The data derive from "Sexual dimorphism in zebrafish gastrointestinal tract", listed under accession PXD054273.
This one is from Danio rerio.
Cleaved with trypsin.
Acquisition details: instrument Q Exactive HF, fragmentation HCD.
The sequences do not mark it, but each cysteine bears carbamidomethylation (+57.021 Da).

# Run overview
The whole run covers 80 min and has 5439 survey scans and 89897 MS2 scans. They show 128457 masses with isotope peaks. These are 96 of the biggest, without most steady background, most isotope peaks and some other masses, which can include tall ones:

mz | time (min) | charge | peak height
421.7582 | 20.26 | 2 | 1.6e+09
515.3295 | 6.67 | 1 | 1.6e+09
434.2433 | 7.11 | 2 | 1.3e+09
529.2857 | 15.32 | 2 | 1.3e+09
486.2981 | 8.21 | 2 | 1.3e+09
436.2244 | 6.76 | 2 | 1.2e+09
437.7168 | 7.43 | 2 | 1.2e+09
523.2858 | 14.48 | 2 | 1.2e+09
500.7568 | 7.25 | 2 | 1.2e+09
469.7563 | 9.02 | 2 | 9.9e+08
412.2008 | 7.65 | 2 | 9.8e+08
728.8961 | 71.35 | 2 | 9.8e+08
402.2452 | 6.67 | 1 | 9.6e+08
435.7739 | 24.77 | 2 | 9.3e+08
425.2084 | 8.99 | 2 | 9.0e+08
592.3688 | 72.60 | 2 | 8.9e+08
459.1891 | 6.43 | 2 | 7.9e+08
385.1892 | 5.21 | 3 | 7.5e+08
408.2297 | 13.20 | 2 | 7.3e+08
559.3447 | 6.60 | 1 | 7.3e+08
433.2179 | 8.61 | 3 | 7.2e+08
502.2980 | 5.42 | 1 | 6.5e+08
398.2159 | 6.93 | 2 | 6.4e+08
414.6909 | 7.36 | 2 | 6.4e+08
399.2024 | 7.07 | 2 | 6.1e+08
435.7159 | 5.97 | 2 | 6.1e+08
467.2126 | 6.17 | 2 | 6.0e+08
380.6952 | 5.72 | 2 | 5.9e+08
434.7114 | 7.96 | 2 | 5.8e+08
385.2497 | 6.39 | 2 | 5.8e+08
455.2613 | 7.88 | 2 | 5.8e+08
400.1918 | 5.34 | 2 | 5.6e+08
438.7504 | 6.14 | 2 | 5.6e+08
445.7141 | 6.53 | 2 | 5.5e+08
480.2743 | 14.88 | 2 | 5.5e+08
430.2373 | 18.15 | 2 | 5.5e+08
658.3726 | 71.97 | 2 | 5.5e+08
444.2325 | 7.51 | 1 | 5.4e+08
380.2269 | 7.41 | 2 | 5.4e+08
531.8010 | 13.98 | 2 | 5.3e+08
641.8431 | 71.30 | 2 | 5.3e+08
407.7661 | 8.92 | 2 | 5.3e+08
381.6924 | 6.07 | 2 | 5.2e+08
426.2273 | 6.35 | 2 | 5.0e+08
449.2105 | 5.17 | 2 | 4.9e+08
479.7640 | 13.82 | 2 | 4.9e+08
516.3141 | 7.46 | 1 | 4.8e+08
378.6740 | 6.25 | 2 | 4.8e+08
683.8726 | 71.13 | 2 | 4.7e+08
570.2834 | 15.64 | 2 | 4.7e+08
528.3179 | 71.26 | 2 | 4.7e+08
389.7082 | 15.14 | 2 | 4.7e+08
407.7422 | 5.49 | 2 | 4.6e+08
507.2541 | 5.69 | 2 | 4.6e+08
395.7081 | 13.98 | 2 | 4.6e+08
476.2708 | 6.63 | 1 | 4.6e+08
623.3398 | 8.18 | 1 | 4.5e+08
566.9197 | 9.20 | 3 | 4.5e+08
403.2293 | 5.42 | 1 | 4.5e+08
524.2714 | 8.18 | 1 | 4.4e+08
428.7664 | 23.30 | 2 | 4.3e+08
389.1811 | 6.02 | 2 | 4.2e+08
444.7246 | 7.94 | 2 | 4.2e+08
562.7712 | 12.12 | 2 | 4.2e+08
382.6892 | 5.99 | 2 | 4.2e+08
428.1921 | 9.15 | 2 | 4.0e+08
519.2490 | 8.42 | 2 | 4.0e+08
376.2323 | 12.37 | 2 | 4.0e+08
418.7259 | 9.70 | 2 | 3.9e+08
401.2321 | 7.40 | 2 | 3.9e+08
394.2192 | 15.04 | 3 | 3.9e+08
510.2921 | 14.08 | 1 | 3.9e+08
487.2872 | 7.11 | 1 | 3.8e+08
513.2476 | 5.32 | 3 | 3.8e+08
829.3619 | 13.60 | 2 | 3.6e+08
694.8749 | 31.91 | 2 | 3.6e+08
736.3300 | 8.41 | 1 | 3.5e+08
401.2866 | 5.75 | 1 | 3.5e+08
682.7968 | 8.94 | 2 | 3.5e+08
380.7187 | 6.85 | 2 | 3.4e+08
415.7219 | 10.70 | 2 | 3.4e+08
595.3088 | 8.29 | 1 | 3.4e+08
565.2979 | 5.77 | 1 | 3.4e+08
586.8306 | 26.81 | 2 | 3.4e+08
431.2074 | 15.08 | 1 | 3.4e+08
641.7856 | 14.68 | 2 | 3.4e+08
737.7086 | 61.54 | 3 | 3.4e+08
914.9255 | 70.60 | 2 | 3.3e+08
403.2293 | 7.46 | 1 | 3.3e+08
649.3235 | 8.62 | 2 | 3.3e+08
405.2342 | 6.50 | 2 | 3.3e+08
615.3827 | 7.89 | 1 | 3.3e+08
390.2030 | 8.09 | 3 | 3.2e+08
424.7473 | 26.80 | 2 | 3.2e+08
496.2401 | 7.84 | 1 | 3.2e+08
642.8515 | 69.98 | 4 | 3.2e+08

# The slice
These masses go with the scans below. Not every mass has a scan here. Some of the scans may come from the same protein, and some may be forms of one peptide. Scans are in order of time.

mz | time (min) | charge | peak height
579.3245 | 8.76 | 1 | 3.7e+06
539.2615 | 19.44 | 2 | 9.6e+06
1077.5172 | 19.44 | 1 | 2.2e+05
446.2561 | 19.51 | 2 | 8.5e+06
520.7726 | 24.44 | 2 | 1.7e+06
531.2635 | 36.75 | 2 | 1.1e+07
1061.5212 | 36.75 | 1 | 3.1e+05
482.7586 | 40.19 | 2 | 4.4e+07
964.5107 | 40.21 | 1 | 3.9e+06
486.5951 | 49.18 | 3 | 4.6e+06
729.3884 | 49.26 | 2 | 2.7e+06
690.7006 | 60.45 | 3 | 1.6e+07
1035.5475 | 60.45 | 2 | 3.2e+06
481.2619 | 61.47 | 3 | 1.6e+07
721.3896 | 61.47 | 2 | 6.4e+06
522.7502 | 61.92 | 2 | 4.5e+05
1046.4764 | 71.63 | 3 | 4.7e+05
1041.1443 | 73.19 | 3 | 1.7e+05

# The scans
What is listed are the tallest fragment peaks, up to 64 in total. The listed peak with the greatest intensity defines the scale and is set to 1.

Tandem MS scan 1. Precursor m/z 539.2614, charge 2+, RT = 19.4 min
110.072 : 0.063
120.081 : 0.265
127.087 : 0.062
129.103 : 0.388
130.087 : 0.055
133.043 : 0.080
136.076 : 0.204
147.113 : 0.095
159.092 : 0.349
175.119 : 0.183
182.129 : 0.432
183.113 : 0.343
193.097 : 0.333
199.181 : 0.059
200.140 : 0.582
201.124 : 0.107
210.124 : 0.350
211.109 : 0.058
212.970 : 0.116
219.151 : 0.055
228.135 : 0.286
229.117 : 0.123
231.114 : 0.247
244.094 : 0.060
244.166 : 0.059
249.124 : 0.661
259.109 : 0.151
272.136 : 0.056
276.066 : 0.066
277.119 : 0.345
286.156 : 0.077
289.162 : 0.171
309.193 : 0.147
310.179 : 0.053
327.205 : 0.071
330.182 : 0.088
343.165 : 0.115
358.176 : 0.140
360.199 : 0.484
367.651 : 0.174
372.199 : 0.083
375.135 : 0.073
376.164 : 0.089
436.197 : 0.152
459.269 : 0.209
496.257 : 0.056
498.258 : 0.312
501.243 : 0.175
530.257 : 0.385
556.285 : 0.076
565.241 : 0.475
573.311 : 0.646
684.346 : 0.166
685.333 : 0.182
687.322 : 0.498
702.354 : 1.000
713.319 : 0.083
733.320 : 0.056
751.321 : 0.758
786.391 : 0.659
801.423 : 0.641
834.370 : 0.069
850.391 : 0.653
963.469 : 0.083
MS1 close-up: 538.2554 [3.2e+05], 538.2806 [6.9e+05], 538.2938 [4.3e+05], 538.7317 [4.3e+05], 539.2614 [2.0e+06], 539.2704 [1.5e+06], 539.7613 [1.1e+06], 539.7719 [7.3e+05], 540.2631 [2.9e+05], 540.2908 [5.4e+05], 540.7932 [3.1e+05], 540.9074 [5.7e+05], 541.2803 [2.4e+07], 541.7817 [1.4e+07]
Identified fragments:
159.092 → Imm-W
175.119 → y1
200.140 → a2
210.124 → b2-H2O
211.109 → b2-NH3
228.135 → b2
272.136 → y2-NH3
289.162 → y2
309.193 → b3-H2O
310.179 → b3-NH3
327.205 → b3
367.651 → y5-NH3²⁺
372.199 → y3-CH4SO
376.164 → y5²⁺
436.197 → y3
496.257 → b4-NH3
501.243 → y4-CH4SO
530.257 → precursor-H2O²⁺
565.241 → y4
687.322 → y5-CH4SO
751.321 → y5
786.391 → y6-CH4SO
850.391 → y6
Proposed peptides: {"QVVWEM[Oxidation]NR": 0.99}
Further peaks fit a co-eluting peptide: EFVENVANR [z=2] - b2 277.119, y3 360.199, y4 459.269, y5 573.311, y6 702.354, y7 801.423

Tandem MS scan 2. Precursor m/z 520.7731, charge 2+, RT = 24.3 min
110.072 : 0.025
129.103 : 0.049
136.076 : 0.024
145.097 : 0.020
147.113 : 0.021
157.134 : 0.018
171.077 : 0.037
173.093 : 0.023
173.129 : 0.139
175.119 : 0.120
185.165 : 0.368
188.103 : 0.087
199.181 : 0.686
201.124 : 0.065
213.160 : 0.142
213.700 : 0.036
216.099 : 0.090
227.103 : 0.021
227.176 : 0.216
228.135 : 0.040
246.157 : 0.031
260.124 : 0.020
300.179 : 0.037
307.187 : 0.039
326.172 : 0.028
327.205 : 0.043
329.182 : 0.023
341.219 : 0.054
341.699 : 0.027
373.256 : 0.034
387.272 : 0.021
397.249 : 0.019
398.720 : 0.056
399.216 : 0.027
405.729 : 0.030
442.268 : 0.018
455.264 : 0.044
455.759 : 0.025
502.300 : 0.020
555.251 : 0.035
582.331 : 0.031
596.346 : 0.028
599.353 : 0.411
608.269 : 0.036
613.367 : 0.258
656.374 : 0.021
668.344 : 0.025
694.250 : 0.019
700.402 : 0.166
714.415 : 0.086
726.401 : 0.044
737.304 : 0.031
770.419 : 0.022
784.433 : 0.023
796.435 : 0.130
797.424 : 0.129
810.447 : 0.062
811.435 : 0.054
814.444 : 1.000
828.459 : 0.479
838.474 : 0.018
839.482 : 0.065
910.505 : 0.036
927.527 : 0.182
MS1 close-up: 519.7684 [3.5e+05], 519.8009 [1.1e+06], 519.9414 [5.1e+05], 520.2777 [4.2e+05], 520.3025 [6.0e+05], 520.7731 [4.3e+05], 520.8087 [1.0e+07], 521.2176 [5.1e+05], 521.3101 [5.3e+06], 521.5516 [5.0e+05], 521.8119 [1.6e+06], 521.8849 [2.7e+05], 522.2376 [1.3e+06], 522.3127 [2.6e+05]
Identified fragments: none made
Proposed peptides: no peptide assigned

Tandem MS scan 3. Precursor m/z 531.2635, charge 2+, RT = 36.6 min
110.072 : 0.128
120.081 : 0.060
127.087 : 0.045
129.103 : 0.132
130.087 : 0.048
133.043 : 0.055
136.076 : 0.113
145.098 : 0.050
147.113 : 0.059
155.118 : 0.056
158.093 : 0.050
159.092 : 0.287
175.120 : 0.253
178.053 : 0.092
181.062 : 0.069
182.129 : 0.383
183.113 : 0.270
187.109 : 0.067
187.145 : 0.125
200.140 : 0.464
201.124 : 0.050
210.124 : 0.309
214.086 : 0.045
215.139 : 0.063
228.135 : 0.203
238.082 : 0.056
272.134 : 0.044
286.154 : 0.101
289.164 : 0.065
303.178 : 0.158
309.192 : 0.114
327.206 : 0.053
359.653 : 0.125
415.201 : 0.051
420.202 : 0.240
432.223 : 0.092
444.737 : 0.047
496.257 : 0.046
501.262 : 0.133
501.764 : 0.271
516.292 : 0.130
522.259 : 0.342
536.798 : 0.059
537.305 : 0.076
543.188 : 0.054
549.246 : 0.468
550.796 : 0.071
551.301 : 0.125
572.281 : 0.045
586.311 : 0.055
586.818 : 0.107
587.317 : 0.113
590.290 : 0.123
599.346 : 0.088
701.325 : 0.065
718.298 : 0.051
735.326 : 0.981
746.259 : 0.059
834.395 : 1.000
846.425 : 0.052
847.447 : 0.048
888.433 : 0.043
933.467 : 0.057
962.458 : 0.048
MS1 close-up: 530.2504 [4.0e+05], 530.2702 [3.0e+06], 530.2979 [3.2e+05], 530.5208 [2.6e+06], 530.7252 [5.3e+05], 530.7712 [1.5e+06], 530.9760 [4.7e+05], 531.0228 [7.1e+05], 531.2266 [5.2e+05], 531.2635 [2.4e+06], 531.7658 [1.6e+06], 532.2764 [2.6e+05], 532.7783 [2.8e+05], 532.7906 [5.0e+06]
Relative to scan 1, the neutral mass is about 16.00 Da lighter. The peaks in common include scan 1's b2, b3, y1 and y2. Shifted by that mass: scan 1's y3 to 420.202, y4 to 549.246, y5 to 735.326, y6 to 834.395.
Identified fragments:
158.093 → y1-NH3
159.092 → Imm-W
175.120 → y1
200.140 → a2
210.124 → b2-H2O
228.135 → b2
272.134 → y2-NH3
286.154 → internal VW
289.164 → y2
309.192 → b3-H2O
327.206 → b3
359.653 → y5-NH3²⁺
415.201 → internal VWE
420.202 → y3
496.257 → b4-NH3
522.259 → precursor-H2O²⁺
549.246 → y4
718.298 → y5-NH3
735.326 → y5
834.395 → y6
933.467 → y7
Proposed peptides: {"QVVWEMNR": 0.99}

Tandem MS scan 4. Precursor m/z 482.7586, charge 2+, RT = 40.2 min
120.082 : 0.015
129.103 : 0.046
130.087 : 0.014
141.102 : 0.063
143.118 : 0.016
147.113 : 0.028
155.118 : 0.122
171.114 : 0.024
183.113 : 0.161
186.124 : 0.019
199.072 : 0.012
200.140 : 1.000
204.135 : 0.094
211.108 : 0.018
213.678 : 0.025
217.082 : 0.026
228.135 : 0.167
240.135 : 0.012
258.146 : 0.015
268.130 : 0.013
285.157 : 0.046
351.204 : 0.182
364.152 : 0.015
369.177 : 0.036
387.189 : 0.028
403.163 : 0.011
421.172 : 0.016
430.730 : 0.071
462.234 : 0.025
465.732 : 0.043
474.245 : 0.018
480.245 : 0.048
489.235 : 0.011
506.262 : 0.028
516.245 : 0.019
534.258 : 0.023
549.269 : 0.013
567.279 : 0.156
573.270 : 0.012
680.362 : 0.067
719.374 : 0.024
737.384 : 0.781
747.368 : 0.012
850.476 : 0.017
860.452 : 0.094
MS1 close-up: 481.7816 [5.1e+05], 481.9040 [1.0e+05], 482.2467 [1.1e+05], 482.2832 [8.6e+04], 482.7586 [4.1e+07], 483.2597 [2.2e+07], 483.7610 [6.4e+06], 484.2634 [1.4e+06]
Identified fragments:
120.082 → Imm-F
129.103 → y1-H2O
130.087 → y1-NH3
143.118 → internal IG-CO
147.113 → y1
171.114 → internal IG
186.124 → y2-H2O
199.072 → internal SE-H2O
200.140 → a2
204.135 → y2
211.108 → b2-NH3
217.082 → internal SE
228.135 → b2
240.135 → internal GLS-H2O
258.146 → internal GLS
268.130 → b3-NH3
285.157 → b3
351.204 → y3
364.152 → internal SEF
387.189 → internal GLSE
421.172 → internal SEFG
462.234 → y4-H2O
474.245 → precursor-NH3²⁺
480.245 → y4
549.269 → y5-H2O
567.279 → y5
680.362 → y6
719.374 → y7-H2O
737.384 → y7
850.476 → y8
Proposed peptides: {"NIGLSEFGK": 0.99}

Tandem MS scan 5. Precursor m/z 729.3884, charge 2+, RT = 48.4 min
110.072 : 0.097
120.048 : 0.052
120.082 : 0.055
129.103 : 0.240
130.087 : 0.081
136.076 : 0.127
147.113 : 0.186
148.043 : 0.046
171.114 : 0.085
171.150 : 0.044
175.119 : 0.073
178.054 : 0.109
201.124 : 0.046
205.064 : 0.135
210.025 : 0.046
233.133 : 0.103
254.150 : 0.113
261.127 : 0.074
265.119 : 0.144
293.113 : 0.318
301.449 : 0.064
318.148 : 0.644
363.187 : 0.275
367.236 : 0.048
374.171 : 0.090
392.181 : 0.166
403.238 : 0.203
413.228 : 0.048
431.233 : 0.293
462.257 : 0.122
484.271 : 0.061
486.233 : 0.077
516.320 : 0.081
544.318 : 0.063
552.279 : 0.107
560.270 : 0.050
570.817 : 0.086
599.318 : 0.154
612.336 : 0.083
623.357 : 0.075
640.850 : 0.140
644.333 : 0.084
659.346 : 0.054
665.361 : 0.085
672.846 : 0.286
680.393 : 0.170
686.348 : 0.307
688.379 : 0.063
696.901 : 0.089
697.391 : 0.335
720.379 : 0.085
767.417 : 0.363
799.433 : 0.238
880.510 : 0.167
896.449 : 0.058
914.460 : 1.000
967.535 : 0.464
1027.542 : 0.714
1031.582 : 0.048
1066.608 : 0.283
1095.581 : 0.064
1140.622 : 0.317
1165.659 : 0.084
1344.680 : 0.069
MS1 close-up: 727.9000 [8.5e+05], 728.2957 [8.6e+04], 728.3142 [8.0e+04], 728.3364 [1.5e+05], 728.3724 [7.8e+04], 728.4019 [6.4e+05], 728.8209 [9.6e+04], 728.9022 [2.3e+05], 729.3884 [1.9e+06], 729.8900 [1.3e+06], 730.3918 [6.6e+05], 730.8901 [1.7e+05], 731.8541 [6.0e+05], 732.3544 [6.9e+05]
Identified fragments:
110.072 → Imm-H
129.103 → y1-H2O
130.087 → y1-NH3
147.113 → y1
171.114 → b2
201.124 → internal LS
205.064 → internal GM[Oxidation]
233.133 → internal M[Oxidation]L-CO
254.150 → b3-CH4SO
261.127 → internal M[Oxidation]L
318.148 → b3
363.187 → y3
367.236 → b4-CH4SO
403.238 → a4
431.233 → b4
462.257 → y4
516.320 → a5
544.318 → b5
570.817 → y10²⁺
599.318 → y5
612.336 → y11-CH4SO²⁺
640.850 → y12-CH4SO²⁺
644.333 → y11²⁺
659.346 → b6
672.846 → y12²⁺
686.348 → y6
697.391 → precursor-CH4SO²⁺
720.379 → precursor-H2O²⁺
799.433 → y7
896.449 → y8-H2O
914.460 → y8
1027.542 → y9
1095.581 → b10
1140.622 → y10
1344.680 → y12
Proposed peptides: {"IGM[Oxidation]LIDLSHVSEK": 0.99}

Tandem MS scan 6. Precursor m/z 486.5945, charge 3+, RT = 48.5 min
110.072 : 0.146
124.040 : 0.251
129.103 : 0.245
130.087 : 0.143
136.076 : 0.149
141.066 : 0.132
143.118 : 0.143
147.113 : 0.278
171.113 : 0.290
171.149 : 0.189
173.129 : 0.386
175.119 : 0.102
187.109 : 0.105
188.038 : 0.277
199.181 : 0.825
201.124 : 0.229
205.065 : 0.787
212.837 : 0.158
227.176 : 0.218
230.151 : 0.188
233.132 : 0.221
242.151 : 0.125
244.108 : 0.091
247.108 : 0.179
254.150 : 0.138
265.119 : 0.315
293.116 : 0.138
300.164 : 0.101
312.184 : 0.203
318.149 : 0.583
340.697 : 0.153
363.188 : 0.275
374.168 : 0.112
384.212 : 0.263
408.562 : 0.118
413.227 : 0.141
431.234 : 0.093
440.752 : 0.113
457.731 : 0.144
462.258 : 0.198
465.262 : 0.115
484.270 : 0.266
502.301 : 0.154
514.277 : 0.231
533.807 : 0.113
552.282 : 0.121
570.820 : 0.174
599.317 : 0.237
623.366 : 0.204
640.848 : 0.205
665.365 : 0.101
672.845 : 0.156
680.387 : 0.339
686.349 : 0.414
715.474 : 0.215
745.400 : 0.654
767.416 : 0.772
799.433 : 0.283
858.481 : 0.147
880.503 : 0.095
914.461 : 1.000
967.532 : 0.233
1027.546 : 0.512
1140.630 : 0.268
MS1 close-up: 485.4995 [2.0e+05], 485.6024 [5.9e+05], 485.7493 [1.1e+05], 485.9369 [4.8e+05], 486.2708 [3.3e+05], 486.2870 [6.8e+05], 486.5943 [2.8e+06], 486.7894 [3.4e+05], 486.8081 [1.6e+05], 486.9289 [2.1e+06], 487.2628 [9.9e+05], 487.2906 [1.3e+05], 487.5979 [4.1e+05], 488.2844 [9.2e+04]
Same neutral mass as scan 5, at another charge and at about the same time. The peaks in common include that scan's y5, y6, y7, y8, y9, y10, y10²⁺ and y12²⁺.
Identified fragments:
110.072 → Imm-H
129.103 → y1-H2O
130.087 → y1-NH3
143.118 → a2
147.113 → y1
171.113 → b2
254.150 → b3-CH4SO
300.164 → y5²⁺
318.149 → b3
363.188 → y3
413.227 → b4-H2O
431.234 → b4
457.731 → y8²⁺
462.258 → y4
465.262 → precursor-CH4SO³⁺
514.277 → y9²⁺
570.820 → y10²⁺
599.317 → y5
640.848 → y12-CH4SO²⁺
672.845 → y12²⁺
686.349 → y6
799.433 → y7
914.461 → y8
1027.546 → y9
1140.630 → y10
Proposed peptides: {"IGM[Oxidation]LIDLSHVSEK": 0.99}

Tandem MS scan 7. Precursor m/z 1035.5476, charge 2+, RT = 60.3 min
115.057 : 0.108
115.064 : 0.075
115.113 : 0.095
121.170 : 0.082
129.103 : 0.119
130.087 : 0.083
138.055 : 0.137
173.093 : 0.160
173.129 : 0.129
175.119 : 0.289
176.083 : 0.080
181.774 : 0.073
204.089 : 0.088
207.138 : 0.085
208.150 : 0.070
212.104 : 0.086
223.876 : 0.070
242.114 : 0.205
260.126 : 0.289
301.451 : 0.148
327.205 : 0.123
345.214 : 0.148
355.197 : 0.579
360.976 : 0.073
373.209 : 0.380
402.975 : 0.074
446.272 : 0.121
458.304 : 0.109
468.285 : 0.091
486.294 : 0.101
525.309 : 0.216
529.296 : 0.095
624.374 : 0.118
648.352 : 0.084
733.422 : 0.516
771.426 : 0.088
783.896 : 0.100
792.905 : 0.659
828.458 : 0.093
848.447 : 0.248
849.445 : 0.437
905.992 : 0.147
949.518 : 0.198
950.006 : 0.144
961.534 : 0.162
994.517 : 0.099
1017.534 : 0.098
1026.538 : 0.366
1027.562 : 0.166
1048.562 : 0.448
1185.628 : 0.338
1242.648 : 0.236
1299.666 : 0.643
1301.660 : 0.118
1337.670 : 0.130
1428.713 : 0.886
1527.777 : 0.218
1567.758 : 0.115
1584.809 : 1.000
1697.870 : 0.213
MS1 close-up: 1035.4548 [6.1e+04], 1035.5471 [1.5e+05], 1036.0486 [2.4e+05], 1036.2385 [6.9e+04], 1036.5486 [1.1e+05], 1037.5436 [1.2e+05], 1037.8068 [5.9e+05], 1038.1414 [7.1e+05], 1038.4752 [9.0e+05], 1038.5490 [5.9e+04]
Identified fragments:
173.093 → b2
175.119 → y1
242.114 → b3-H2O
260.126 → b3
345.214 → a4
355.197 → b4-H2O
373.209 → b4
446.272 → y4
468.285 → b5-H2O
486.294 → b5
525.309 → b6-H2O
624.374 → b7-H2O
733.422 → y7
771.426 → b8
783.896 → y16-H2O²⁺
792.905 → y16²⁺
828.458 → b9
848.447 → y8
849.445 → y17²⁺
905.992 → y18²⁺
961.534 → y9
1026.538 → precursor-H2O²⁺
1048.562 → y10
1185.628 → y11
1242.648 → y12
1299.666 → y13
1337.670 → b14
1428.713 → y14
1527.777 → y15
1567.758 → y16-NH3
1584.809 → y16
1697.870 → y17
Proposed peptides: {"TASLIGVEGGHSIDSSLGTLR": 0.99}

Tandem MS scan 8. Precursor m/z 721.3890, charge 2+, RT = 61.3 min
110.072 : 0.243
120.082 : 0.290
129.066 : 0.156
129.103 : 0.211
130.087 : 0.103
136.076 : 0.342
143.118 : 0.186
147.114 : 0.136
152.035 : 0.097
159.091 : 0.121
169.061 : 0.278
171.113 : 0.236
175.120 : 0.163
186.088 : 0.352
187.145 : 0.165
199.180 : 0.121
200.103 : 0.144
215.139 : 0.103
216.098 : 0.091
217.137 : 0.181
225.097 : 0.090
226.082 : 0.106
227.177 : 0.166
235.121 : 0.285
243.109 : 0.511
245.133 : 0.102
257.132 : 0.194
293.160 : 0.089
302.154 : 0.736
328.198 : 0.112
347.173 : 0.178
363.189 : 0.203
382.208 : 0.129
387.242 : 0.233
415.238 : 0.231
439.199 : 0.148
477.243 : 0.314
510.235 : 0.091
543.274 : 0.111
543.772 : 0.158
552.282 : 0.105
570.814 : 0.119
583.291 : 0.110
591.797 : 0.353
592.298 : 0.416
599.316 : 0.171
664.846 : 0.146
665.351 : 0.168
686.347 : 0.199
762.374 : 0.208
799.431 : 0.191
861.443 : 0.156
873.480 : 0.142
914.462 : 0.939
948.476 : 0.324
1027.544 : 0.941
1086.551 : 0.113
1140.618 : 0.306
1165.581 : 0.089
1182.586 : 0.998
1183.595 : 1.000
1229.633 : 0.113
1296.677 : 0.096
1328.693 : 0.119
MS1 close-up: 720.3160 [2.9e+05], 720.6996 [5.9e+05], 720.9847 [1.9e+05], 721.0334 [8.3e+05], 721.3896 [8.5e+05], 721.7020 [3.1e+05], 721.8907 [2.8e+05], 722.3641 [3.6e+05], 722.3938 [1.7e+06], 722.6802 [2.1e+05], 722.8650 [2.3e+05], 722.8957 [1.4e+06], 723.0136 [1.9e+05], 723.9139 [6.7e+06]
Against scan 6, this peptide measures about 16.00 Da lighter. Shared peaks include that scan's y3, y5, y6, y7, y8, y9, y10 and y10²⁺. Moved by the same mass, divided by the ion's charge: that scan's b3 to 302.154, b4 to 415.238, y12²⁺ to 664.846.
Identified fragments:
110.072 → Imm-H
129.103 → y1-H2O
130.087 → y1-NH3
143.118 → a2
147.114 → y1
171.113 → b2
302.154 → b3
363.189 → y3
387.242 → a4
415.238 → b4
570.814 → y10²⁺
599.316 → y5
664.846 → y12²⁺
665.351 → y12²⁺ 13C
686.347 → y6
799.431 → y7
914.462 → y8
1027.544 → y9
1140.618 → y10
1328.693 → y12
Proposed peptides: {"IGMLIDLSHVSEK": 0.99}

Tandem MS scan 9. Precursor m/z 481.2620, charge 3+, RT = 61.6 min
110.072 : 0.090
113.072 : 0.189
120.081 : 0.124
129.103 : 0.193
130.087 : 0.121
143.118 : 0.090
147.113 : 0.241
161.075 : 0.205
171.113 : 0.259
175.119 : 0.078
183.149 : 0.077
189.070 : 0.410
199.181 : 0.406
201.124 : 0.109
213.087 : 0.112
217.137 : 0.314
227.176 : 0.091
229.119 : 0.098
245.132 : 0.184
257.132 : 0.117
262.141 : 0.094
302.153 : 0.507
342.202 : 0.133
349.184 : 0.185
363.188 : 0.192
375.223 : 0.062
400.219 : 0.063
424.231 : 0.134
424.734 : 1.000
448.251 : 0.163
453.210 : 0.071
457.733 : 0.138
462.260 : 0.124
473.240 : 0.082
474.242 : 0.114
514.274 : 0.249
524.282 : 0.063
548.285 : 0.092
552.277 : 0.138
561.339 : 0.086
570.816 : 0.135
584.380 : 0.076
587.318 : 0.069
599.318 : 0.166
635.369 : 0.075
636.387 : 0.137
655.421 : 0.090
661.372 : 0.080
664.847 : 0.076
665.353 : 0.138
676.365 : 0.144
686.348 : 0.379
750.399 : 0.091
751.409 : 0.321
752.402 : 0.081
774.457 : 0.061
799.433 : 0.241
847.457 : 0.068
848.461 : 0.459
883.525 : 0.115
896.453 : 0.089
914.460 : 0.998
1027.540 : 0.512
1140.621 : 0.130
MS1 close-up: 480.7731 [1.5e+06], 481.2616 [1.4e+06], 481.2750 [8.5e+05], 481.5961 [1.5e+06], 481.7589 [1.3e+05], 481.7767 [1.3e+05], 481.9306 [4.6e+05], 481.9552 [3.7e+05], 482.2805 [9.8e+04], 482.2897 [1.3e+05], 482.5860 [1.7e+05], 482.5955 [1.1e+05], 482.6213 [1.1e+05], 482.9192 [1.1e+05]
The same neutral mass as scan 8, in a different charge state and at about the same time. The peaks in common include that scan's y5, y6, y7, y8, y9, y10, y10²⁺ and y12²⁺.
Identified fragments:
110.072 → Imm-H
129.103 → y1-H2O
130.087 → y1-NH3
143.118 → a2
147.113 → y1
161.075 → internal GM-CO
171.113 → b2
189.070 → internal GM
199.181 → internal LI-CO
201.124 → internal LS
217.137 → internal ML-CO
227.176 → internal LI
229.119 → internal ID
245.132 → internal ML
302.153 → b3
342.202 → internal LID
363.188 → y3
400.219 → y7²⁺
453.210 → internal DLSH
457.733 → y8²⁺
462.260 → y4
514.274 → y9²⁺
570.816 → y10²⁺
599.318 → y5
664.847 → y12²⁺
686.348 → y6
799.433 → y7
896.453 → y8-H2O
914.460 → y8
1027.540 → y9
1140.621 → y10
Proposed peptides: {"IGMLIDLSHVSEK": 0.99}
Further peaks fit a co-eluting peptide: LPDFLIDK [z=2] - y2 262.141, y3 375.223, b4 473.240, y6 750.399, y7 847.457

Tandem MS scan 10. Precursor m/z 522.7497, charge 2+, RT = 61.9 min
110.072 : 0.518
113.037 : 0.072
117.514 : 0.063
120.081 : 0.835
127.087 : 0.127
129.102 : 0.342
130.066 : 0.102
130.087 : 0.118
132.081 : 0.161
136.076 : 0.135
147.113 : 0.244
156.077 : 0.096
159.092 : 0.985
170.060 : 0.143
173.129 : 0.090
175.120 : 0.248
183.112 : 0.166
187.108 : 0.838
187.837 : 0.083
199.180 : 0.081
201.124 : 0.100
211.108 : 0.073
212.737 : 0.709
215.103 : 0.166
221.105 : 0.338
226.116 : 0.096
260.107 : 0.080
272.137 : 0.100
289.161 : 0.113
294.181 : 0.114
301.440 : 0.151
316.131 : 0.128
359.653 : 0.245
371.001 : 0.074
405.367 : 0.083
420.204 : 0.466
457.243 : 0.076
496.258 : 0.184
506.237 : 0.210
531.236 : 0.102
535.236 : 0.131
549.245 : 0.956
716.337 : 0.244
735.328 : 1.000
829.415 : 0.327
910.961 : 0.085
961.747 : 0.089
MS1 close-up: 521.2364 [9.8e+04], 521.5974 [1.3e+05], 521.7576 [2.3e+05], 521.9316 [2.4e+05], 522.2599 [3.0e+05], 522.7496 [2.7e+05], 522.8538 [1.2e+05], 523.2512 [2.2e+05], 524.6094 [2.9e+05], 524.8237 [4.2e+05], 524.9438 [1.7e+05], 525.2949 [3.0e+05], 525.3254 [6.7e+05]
Relative to scan 3, this peptide measures about 17.03 Da lighter. Recurring here: that scan's y1, y2, y3, y4 and y5. Moved by the same mass: that scan's b2 to 211.108.
Identified fragments:
159.092 → Imm-W
175.120 → y1
183.112 → a2
211.108 → b2
272.137 → y2-NH3
289.161 → y2
359.653 → y5-NH3²⁺
420.204 → y3
496.258 → b4
531.236 → y4-H2O
549.245 → y4
735.328 → y5
Proposed peptides: {"[Gln->pyro-Glu]-QVVWEMNR": 0.99}

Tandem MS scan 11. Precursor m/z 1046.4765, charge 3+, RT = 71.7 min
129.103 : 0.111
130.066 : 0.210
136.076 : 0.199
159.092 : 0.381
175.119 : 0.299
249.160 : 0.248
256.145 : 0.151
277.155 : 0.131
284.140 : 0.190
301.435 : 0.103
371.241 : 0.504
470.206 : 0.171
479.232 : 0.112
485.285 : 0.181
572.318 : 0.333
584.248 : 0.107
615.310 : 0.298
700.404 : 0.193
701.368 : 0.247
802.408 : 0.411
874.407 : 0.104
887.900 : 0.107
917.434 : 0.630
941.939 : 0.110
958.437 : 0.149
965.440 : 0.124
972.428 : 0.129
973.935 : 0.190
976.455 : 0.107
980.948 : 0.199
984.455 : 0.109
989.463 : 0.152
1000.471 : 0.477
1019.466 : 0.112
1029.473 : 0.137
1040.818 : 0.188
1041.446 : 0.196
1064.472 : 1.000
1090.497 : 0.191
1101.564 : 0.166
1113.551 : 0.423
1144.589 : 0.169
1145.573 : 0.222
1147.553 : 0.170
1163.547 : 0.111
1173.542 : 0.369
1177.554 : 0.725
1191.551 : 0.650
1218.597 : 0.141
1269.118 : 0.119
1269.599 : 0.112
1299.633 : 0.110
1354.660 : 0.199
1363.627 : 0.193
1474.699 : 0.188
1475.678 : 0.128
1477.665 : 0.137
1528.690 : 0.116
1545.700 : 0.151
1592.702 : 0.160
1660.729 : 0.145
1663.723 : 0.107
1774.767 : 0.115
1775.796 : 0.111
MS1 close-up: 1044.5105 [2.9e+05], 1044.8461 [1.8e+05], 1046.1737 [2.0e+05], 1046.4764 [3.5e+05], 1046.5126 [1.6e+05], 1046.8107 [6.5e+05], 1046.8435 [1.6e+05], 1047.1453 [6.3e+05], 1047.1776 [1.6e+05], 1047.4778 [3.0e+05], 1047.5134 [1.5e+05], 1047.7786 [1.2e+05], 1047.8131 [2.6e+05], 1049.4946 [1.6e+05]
Identified fragments:
136.076 → Imm-Y
159.092 → Imm-W
175.119 → y1
249.160 → a2
256.145 → internal PW-CO
277.155 → b2
284.140 → internal PW
371.241 → y3
470.206 → internal PWAD
485.285 → y4
572.318 → y5
584.248 → internal PWADN
701.368 → y6
802.408 → y7
887.900 → b15²⁺
917.434 → y8
941.939 → y16-CH4SO²⁺
958.437 → b8-H2O
965.440 → y16-NH3²⁺
972.428 → b16-NH3²⁺
973.935 → y16²⁺
976.455 → b8
980.948 → b16²⁺
1000.471 → y9-CH4SO
1040.818 → precursor-NH3³⁺
1064.472 → y9
1090.497 → b9
1113.551 → y10-CH4SO
1163.547 → a10
1173.542 → b10-H2O
1177.554 → y10
1191.551 → b10
1299.633 → y11-CH4SO
1363.627 → y11
1474.699 → b12
1477.665 → y12
1528.690 → b13-NH3
1545.700 → b13
1592.702 → y13
1660.729 → b14
1663.723 → y14
1774.767 → b15
Proposed peptides: {"YLTLTHSCNTPWADNWLM[Oxidation]DTESNPVR": 0.99}

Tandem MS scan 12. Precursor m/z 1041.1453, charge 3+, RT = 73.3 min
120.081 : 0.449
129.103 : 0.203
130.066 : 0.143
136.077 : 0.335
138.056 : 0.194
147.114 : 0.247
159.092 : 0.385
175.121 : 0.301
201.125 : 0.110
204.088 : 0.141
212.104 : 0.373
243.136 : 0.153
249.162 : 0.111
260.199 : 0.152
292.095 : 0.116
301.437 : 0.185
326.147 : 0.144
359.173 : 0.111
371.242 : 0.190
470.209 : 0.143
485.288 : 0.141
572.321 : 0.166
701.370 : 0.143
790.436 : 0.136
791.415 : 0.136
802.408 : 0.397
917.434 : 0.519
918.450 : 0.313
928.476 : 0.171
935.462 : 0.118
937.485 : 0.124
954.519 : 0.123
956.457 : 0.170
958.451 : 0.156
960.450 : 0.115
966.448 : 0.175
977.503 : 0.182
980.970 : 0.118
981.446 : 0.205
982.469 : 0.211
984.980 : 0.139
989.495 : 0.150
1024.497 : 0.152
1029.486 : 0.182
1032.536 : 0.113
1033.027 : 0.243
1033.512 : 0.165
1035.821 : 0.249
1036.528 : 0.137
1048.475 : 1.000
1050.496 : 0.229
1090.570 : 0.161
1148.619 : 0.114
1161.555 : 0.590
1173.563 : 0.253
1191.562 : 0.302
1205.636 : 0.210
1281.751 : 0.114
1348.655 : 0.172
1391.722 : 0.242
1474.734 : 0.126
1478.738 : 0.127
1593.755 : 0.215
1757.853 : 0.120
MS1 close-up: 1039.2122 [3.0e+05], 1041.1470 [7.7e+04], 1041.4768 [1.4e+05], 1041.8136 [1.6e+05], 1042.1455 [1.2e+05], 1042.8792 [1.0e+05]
Against scan 11, this peptide measures about 15.99 Da lighter. Recurring here: scan 11's b10, y1, y3, y4, y5, y6, y7 and y8. Shifted by that mass: that scan's y9 to 1048.475, y10 to 1161.555.
Identified fragments:
136.077 → Imm-Y
159.092 → Imm-W
175.121 → y1
249.162 → a2
326.147 → internal THS
371.242 → y3
470.209 → internal PWAD
485.288 → y4
572.321 → y5
701.370 → y6
802.408 → y7
917.434 → y8
958.451 → b8-H2O
1048.475 → y9
1161.555 → y10
1173.563 → b10-H2O
1191.562 → b10
Proposed peptides: {"YLTLTHSCNTPWADNWLMDTESNPVR": 0.90}

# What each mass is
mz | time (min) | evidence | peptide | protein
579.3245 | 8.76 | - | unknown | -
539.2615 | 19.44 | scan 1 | QVVWEM[Oxidation]NR | dpep1
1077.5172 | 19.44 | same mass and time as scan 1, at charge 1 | QVVWEM[Oxidation]NR | dpep1
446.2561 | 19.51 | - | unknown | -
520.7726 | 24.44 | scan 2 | unknown | -
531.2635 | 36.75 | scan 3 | QVVWEMNR | dpep1
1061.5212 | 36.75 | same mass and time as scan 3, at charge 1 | QVVWEMNR | dpep1
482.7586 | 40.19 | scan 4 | NIGLSEFGK | dpep1
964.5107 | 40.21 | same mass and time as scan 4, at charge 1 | NIGLSEFGK | dpep1
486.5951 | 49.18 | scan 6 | IGM[Oxidation]LIDLSHVSEK | dpep1
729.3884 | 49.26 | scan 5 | IGM[Oxidation]LIDLSHVSEK | dpep1
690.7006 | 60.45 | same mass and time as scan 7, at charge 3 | TASLIGVEGGHSIDSSLGTLR | dpep1
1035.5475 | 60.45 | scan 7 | TASLIGVEGGHSIDSSLGTLR | dpep1
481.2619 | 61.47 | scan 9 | IGMLIDLSHVSEK | dpep1
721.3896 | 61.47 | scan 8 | IGMLIDLSHVSEK | dpep1
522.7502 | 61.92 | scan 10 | [Gln->pyro-Glu]-QVVWEMNR | dpep1
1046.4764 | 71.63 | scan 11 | YLTLTHSCNTPWADNWLM[Oxidation]DTESNPVR | dpep1
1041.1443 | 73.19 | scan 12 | YLTLTHSCNTPWADNWLMDTESNPVR | dpep1

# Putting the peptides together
- Scans 1, 3, 4, 5, 6, 7, 8, 9, 10, 11 and 12: 5 peptides of Dipeptidase (dpep1, F1QFU9). These scans cover residues 137-157 and 166-221 of its 414 residues.